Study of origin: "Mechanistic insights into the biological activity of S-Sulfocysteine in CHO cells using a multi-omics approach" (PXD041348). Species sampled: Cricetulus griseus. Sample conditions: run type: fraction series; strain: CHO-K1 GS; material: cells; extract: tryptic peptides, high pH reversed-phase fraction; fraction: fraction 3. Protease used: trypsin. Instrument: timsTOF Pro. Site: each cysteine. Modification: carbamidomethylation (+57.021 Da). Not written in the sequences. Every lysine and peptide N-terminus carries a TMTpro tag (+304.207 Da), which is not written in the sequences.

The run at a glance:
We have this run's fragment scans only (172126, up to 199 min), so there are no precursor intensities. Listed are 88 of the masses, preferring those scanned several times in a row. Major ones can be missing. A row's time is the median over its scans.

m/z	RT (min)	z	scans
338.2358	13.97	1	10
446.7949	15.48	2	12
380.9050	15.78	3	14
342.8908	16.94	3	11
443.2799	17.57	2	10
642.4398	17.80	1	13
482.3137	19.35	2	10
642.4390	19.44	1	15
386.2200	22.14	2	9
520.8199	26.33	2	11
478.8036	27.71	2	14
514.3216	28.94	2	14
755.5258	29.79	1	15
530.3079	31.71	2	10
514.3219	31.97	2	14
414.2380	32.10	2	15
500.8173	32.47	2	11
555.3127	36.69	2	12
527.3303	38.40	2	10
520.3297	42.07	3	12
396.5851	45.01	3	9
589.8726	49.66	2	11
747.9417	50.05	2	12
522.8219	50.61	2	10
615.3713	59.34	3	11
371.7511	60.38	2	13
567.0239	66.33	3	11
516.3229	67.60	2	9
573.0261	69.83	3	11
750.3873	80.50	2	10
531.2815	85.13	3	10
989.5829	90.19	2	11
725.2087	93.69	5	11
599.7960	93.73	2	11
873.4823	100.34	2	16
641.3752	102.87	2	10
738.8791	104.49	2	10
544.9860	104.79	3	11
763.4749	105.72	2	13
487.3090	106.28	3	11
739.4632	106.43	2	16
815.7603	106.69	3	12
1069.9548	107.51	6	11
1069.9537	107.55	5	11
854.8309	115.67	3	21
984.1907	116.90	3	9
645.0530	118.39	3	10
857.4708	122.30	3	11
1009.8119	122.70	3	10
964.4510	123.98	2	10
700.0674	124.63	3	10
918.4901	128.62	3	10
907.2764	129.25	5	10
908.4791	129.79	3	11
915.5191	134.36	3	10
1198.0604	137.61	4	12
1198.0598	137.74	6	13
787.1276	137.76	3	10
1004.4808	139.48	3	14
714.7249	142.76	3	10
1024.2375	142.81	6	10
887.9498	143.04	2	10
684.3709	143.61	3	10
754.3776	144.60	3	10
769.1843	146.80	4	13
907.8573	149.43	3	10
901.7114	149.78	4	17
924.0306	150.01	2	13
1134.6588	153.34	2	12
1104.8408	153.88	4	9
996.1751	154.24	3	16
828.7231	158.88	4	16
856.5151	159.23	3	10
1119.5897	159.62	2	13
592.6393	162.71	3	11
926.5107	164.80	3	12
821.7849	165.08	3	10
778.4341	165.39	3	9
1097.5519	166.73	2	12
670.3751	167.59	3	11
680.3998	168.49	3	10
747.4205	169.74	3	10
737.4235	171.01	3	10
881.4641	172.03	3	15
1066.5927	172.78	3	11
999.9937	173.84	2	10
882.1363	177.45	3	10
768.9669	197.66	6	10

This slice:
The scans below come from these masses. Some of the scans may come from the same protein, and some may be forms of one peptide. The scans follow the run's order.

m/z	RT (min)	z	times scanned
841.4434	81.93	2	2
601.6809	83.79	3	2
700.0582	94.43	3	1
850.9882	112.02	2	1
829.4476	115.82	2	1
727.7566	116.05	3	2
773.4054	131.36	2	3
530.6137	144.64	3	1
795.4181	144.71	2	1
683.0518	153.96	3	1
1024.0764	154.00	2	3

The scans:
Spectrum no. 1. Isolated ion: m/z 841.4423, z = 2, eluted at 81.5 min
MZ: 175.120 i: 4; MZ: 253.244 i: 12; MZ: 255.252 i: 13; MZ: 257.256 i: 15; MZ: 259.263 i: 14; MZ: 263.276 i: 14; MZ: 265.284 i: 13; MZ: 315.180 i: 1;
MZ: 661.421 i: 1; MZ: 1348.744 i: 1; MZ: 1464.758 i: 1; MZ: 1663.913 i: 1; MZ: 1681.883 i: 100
Peak assignments: [(1681.88, "precursor"), (175.12, "y1"), (661.42, "b4")]
Top candidate: GSVIGSSCVIQDR [0.60]; another sequence or form [0.40]

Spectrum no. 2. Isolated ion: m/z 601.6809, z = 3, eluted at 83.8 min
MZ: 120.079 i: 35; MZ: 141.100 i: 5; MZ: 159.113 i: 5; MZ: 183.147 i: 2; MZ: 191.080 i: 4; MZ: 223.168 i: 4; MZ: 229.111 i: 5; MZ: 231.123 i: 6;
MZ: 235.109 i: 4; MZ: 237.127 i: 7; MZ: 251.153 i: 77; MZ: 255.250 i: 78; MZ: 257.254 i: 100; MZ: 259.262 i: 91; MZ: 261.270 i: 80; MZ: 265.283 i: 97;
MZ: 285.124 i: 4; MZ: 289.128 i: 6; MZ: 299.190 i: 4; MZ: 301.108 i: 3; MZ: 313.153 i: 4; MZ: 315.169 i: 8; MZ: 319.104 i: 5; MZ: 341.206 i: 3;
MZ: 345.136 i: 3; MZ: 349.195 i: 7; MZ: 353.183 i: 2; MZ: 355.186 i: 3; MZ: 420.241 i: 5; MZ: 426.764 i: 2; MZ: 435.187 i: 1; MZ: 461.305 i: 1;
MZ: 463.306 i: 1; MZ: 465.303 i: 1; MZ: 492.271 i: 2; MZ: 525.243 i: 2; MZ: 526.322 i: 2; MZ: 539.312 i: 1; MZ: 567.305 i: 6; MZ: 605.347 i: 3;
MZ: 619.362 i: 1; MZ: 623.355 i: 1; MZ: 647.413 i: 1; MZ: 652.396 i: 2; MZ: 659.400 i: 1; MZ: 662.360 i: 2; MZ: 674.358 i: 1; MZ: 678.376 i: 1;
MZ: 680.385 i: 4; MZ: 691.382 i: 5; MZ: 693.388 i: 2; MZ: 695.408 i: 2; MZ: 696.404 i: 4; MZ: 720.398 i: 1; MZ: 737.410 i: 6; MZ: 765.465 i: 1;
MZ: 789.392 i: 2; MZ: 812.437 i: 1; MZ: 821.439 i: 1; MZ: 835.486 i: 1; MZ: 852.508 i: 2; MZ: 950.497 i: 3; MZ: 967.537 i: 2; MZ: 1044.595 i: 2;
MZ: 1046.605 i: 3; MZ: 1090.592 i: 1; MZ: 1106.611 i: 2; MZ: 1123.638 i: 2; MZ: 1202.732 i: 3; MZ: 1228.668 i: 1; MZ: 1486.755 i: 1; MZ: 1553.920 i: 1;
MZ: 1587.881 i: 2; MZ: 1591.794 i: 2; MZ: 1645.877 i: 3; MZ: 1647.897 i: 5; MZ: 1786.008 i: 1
Peak assignments: [(120.08, "F immonium"), (737.41, "b4"), (567.31, "b2"), (420.24, "b1"), (680.39, "b3"), (950.50, "y6-NH3"), (652.40, "a3"), (967.54, "y6"), (852.51, "y5"), (426.76, "y5^2"), (1123.64, "y8"), (1106.61, "y8-NH3"), (835.49, "y5-NH3"), (647.41, "y3-NH3"), (539.31, "a2")]
Top candidate: DFIGVDSTGKR [0.90]

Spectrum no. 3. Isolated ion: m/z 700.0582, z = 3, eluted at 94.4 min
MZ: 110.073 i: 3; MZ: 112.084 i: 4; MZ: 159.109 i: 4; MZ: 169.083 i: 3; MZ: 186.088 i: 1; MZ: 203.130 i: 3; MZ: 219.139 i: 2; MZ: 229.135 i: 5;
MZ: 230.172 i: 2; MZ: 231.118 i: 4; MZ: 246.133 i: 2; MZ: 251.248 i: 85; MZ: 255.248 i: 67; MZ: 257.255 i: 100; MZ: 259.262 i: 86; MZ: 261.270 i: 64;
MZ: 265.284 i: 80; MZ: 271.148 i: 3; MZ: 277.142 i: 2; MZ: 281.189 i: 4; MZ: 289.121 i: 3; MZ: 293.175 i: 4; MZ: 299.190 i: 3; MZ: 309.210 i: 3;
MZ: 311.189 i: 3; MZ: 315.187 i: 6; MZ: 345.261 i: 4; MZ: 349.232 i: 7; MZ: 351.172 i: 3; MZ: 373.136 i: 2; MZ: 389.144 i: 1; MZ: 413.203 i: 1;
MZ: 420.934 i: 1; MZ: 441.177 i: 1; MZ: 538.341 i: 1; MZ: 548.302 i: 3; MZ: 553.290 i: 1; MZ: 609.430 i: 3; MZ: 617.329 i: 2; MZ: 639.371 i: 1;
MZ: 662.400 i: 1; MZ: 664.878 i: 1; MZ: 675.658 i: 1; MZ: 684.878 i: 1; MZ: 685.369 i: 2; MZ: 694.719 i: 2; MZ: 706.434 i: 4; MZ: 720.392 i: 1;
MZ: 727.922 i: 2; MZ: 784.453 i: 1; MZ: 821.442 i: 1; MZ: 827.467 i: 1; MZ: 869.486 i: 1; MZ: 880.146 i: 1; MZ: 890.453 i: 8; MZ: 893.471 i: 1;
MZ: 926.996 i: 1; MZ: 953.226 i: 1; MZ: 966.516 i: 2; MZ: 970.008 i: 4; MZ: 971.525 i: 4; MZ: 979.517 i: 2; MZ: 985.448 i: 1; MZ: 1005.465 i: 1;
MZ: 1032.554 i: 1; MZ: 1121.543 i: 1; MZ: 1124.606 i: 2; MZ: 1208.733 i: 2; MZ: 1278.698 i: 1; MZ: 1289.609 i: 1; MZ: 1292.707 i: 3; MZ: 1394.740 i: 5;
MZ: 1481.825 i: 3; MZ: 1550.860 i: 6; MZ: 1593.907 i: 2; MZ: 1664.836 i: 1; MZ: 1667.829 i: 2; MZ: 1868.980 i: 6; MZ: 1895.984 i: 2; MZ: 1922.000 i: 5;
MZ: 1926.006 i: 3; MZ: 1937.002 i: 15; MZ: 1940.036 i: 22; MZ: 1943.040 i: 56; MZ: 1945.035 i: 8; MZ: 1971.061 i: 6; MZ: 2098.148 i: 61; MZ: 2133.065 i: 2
Peak assignments: [(2098.15, "precursor"), (890.45, "y8"), (1550.86, "y11"), (1481.83, "b8"), (548.30, "b3"), (1208.73, "b6"), (617.33, "y6"), (1005.47, "y9"), (538.34, "b5-H2O^2"), (684.88, "b7^2")]
Top candidate: GADIKDCLIGSGQR [0.90]

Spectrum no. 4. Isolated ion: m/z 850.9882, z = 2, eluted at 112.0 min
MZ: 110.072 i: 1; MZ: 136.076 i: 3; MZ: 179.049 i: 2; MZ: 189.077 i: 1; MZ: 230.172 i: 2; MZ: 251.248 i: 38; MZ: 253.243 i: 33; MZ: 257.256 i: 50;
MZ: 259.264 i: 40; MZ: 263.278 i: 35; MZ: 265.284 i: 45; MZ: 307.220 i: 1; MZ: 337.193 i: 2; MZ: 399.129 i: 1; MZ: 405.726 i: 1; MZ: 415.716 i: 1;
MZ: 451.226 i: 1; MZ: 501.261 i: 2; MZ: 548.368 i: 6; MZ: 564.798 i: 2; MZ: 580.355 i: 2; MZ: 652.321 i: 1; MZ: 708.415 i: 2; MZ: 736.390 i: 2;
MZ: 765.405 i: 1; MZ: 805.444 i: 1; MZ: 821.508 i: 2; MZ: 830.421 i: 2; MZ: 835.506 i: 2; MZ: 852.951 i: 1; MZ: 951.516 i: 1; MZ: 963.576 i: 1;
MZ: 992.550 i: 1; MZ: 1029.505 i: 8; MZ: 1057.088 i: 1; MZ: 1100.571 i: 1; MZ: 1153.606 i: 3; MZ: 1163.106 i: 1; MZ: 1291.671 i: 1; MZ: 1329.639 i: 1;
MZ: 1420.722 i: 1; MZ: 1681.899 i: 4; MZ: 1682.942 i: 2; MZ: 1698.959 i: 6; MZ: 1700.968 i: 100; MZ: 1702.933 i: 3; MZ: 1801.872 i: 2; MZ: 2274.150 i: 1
Peak assignments: [(548.37, "y2"), (1153.61, "b8"), (835.51, "y5"), (652.32, "b3"), (765.41, "b4")]
Top candidate: MTDLTSSIPK [0.30]; another sequence or form [0.70]

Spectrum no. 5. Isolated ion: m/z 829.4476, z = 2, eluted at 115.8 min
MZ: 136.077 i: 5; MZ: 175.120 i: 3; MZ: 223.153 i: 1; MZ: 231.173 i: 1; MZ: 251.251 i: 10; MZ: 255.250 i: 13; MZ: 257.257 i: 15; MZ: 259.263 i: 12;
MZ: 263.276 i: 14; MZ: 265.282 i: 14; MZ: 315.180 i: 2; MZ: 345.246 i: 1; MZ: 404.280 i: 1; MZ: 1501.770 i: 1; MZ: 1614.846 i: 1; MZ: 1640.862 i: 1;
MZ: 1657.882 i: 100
Peak assignments: [(1657.88, "precursor"), (136.08, "Y immonium"), (175.12, "y1"), (404.28, "b1")]
Top candidate: VSTLGLYMEANR [0.60]; another sequence or form [0.40]

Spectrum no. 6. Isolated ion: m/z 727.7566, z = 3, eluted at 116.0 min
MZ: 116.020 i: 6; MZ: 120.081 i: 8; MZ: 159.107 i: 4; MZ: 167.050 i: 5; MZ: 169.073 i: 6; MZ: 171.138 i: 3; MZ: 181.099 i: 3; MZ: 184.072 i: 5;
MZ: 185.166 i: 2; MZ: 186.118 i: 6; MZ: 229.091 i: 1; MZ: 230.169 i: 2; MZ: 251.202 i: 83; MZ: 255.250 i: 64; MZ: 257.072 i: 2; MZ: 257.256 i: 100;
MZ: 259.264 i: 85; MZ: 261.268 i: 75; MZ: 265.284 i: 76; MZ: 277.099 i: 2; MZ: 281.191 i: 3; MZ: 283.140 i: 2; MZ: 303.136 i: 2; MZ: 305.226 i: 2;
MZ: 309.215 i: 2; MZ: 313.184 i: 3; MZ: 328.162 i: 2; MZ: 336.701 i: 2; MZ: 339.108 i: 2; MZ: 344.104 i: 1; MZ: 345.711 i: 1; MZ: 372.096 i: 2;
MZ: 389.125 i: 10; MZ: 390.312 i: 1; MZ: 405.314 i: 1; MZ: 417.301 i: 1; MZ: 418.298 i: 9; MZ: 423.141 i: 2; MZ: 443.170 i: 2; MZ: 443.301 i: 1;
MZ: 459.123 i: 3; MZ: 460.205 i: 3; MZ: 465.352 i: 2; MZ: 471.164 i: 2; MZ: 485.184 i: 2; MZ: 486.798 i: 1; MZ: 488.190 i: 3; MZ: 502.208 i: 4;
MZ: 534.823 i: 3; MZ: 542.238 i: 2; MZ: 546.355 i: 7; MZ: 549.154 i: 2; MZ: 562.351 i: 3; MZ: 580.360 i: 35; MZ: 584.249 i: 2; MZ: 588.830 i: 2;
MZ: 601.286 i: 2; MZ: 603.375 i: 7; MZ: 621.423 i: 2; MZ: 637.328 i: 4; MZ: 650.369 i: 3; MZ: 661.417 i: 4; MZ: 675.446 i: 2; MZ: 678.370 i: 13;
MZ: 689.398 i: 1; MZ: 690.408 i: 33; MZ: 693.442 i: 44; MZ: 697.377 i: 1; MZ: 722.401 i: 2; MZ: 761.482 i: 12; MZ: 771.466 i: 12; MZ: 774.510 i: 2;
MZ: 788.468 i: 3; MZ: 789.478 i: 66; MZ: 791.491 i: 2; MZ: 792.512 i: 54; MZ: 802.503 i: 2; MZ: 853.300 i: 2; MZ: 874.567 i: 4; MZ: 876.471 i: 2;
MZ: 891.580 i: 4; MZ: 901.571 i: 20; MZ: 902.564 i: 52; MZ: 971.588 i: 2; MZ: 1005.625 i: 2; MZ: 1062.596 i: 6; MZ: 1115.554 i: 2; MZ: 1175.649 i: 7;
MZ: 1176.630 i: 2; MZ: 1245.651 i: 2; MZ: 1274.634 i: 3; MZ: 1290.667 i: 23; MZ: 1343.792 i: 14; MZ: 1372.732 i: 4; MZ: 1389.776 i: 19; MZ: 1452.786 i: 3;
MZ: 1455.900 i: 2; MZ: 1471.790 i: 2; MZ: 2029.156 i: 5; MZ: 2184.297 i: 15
Peak assignments: [(789.48, "b5"), (792.51, "y4"), (902.56, "b6"), (693.44, "y3"), (580.36, "y2"), (690.41, "b4"), (1290.67, "b9"), (761.48, "a5"), (771.47, "b5-H2O"), (389.13, "internal CNN"), (418.30, "b1"), (546.36, "b2"), (603.38, "b3"), (1062.60, "b7"), (502.21, "internal ICNN"), (891.58, "y5"), (874.57, "a6"), (1372.73, "b10-NH3"), (313.18, "internal NVV"), (562.35, "y2-H2O"), (488.19, "internal CNNV"), (328.16, "internal NNV"), (1176.63, "b8"), (1471.79, "b11-NH3"), (774.51, "y4-H2O"), (1005.63, "y6")]
Top candidate: IQGSVICNNVVIEK [0.99]

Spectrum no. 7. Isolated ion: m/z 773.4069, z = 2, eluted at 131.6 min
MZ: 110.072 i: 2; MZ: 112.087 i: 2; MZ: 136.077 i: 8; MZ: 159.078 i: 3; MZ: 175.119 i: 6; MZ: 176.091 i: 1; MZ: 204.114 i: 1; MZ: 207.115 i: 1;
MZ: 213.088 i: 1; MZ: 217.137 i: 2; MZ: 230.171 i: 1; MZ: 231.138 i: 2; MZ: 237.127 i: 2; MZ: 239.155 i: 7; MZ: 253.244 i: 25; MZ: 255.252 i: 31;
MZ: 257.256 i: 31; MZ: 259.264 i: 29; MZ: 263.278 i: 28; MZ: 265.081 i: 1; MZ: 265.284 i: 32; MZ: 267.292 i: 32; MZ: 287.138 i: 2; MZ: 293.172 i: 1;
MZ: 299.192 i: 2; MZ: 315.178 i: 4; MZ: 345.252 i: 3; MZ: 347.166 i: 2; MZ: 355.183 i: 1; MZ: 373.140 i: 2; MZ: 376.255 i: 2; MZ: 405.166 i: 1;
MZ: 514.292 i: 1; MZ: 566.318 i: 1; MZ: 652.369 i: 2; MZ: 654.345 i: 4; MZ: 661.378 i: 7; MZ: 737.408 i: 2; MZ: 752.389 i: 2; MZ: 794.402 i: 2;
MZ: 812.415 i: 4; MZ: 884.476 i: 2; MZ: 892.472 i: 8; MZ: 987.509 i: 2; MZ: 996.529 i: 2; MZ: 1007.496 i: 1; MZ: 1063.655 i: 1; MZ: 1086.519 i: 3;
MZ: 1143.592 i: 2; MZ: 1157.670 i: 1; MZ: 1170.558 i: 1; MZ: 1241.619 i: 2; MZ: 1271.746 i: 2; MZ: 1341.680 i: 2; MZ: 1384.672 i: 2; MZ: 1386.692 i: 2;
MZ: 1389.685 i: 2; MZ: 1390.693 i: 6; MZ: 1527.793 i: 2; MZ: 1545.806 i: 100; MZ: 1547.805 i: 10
Peak assignments: [(1545.81, "precursor"), (136.08, "Y immonium"), (892.47, "y8"), (175.12, "y1"), (654.35, "b3"), (812.42, "b5"), (996.53, "b7"), (112.09, "R-NH3 immonium"), (376.26, "b1"), (794.40, "b5-H2O"), (1007.50, "y9"), (1170.56, "y10")]
Top candidate: AYDASLAMLMR [0.90]

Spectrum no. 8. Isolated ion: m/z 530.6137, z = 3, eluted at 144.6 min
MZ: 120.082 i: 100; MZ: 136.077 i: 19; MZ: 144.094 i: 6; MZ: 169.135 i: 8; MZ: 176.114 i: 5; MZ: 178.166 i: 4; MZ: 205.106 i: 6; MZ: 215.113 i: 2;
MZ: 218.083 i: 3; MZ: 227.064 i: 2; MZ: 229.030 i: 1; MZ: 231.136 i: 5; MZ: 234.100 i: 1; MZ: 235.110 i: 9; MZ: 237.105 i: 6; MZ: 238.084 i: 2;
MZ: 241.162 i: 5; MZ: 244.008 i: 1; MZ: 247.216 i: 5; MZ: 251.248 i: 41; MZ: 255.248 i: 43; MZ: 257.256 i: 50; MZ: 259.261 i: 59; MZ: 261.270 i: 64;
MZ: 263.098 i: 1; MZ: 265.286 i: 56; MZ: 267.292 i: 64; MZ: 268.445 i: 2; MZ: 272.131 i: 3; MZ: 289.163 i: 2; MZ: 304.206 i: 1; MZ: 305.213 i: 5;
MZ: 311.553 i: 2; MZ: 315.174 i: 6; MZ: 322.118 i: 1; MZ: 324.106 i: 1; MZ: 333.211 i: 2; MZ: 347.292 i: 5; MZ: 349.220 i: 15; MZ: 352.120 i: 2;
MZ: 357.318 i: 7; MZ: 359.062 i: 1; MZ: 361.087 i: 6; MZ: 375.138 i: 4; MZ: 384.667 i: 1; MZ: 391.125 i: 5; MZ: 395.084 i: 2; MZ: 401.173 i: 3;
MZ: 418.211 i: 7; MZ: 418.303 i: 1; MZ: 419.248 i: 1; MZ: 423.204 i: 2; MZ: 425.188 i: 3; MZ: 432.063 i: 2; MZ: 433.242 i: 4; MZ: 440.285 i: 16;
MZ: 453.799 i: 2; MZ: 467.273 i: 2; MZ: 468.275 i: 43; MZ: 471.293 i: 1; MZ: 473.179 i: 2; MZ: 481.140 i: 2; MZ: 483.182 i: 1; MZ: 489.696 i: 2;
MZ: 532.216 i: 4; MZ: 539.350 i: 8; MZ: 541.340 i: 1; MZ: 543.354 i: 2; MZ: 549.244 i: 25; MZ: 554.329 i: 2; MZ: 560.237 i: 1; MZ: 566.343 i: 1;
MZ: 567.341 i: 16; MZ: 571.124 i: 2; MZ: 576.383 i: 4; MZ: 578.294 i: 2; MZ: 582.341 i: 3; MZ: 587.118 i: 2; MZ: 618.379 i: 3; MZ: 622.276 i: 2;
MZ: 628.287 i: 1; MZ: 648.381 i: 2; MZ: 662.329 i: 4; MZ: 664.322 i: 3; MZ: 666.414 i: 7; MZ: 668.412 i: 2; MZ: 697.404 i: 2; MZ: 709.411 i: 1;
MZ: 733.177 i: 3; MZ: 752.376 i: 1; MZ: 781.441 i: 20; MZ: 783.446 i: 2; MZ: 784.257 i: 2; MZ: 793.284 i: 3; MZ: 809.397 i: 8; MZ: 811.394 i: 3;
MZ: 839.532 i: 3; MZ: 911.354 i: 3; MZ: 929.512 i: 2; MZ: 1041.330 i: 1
Peak assignments: [(120.08, "F immonium"), (468.28, "b1"), (549.24, "y4"), (781.44, "b4"), (136.08, "Y immonium"), (567.34, "b2"), (440.29, "a1"), (539.35, "a2"), (809.40, "y6"), (666.41, "b3"), (305.21, "tag ion"), (662.33, "y5"), (532.22, "y4-NH3"), (401.17, "y3-NH3"), (289.16, "y2")]
Top candidate: YVVDFLMENR [0.99]

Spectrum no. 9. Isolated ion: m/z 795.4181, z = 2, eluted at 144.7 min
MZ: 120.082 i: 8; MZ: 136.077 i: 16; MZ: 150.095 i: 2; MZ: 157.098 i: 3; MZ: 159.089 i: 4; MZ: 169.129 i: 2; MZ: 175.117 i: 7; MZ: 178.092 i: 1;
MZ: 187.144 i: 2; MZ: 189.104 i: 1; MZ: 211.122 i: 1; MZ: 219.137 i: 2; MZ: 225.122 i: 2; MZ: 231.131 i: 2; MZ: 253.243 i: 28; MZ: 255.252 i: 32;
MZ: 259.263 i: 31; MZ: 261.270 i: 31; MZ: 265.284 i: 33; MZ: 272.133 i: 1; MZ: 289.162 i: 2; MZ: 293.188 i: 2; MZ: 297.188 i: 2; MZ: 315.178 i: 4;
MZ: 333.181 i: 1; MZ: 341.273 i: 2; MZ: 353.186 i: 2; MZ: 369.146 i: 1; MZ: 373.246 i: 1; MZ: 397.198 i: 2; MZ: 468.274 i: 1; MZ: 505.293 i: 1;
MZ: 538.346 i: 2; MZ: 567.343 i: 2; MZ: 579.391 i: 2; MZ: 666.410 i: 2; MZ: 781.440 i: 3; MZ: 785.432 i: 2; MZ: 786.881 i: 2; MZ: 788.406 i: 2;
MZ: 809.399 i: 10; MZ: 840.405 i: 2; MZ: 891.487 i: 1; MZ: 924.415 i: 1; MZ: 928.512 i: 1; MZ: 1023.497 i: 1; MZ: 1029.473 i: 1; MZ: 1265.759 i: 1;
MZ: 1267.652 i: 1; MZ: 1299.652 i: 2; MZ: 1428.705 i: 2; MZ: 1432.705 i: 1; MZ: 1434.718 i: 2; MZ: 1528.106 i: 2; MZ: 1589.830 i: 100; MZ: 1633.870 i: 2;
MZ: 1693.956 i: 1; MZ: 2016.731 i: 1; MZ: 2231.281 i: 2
Same neutral mass as scan 8, in a different charge state and at about the same time. The peaks in common include that scan's b1, b2, b3, b4, y2 and y6.
Peak assignments: [(1589.83, "precursor"), (136.08, "Y immonium"), (809.40, "y6"), (120.08, "F immonium"), (175.12, "y1"), (781.44, "b4"), (289.16, "y2"), (567.34, "b2"), (666.41, "b3"), (928.51, "b5"), (924.42, "y7"), (468.27, "b1"), (272.13, "y2-NH3"), (1023.50, "y8")]
Top candidate: YVVDFLMENR [0.90]

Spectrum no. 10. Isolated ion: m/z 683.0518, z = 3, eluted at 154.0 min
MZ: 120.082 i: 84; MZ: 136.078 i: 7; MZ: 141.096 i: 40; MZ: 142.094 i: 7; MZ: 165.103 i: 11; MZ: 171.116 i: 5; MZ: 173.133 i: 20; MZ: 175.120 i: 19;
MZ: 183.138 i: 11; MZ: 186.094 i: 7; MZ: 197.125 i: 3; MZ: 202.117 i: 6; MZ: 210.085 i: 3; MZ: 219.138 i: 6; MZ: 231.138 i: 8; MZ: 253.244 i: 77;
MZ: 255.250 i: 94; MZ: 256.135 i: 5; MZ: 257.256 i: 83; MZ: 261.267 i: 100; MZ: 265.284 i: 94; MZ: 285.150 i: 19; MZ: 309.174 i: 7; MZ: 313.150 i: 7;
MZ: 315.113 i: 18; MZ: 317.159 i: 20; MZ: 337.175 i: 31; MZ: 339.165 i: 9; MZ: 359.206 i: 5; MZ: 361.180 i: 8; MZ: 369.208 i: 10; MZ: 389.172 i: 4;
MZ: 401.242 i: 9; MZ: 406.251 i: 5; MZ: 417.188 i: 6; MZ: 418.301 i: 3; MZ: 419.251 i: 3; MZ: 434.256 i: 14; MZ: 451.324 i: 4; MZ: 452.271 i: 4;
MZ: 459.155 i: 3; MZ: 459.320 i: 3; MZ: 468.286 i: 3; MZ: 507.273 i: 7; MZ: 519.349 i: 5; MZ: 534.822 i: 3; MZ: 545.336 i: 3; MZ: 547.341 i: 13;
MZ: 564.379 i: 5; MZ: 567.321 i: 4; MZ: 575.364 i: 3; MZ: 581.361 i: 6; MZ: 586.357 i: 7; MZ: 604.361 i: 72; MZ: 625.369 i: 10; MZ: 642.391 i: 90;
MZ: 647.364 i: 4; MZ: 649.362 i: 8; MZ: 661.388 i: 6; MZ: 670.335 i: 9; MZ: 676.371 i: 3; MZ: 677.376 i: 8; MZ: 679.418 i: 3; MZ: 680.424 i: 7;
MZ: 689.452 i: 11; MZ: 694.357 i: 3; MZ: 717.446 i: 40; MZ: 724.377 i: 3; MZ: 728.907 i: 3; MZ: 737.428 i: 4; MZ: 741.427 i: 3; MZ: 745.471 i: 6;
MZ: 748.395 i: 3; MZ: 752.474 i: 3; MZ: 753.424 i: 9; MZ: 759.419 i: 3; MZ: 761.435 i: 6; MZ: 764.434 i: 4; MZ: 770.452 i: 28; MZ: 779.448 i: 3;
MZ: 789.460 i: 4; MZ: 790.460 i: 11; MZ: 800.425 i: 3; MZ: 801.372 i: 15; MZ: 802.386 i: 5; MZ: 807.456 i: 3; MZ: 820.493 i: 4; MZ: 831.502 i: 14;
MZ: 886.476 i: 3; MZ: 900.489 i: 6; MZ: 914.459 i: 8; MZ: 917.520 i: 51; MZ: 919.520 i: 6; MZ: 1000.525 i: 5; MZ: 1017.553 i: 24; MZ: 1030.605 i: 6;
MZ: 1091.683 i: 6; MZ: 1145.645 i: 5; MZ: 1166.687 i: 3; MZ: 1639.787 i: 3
Peak assignments: [(642.39, "y6"), (120.08, "F immonium"), (604.36, "b3"), (917.52, "y8"), (717.45, "b4"), (770.45, "y7"), (1017.55, "b7"), (175.12, "y1"), (434.26, "b1"), (547.34, "b2"), (689.45, "a4"), (625.37, "y6-NH3"), (753.42, "y7-NH3"), (677.38, "precursor-NH3^3"), (586.36, "b3-H2O"), (1030.61, "y9"), (900.49, "y8-NH3"), (1145.65, "y10"), (1000.53, "b7-NH3"), (519.35, "a2"), (545.34, "y5"), (807.46, "y15^2")]
Top candidate: ELGLNADLFQPASLVR [0.99]

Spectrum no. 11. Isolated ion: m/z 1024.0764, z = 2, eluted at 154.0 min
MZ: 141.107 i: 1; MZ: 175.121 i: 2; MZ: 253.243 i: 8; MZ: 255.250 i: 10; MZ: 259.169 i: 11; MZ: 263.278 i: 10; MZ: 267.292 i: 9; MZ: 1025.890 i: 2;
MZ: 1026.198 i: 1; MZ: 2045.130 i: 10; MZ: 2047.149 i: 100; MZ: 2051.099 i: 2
Peak assignments: [(2047.15, "precursor"), (175.12, "y1")]
Top candidate: ELGLNADLFQPASLVR [0.60]; another sequence or form [0.40]

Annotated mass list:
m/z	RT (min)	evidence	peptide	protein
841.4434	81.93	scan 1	GSVIGSSCVIQDR (uncertain)	E3 ubiquitin-protein ligase HECTD3 (G3GYR1), if the peptide is right
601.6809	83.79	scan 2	DFIGVDSTGKR	E3 ubiquitin-protein ligase HECTD3 (G3GYR1)
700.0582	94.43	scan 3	GADIKDCLIGSGQR	E3 ubiquitin-protein ligase HECTD3 (G3GYR1)
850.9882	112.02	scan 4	MTDLTSSIPK (only a guess)	E3 ubiquitin-protein ligase HECTD3 (G3GYR1), if the peptide is right
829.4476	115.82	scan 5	VSTLGLYMEANR (uncertain)	E3 ubiquitin-protein ligase HECTD3 (G3GYR1), if the peptide is right
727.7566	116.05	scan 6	IQGSVICNNVVIEK	E3 ubiquitin-protein ligase HECTD3 (G3GYR1)
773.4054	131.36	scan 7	AYDASLAMLMR	E3 ubiquitin-protein ligase HECTD3 (G3GYR1)
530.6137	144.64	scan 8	YVVDFLMENR	E3 ubiquitin-protein ligase HECTD3 (G3GYR1)
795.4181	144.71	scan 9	YVVDFLMENR	E3 ubiquitin-protein ligase HECTD3 (G3GYR1)
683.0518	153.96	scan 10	ELGLNADLFQPASLVR	E3 ubiquitin-protein ligase HECTD3 (G3GYR1)
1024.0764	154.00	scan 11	ELGLNADLFQPASLVR (uncertain)	E3 ubiquitin-protein ligase HECTD3 (G3GYR1), if the peptide is right

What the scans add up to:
- Scans 2, 3, 6, 7, 8, 9 and 10: 6 peptides of E3 ubiquitin-protein ligase HECTD3 (I79_002967, G3GYR1). These scans cover residues 261-276, 871-881, 904-914, 958-967 and 1152-1179 of its 1200 residues. Scans 1, 4, 5 and 11 may belong here too.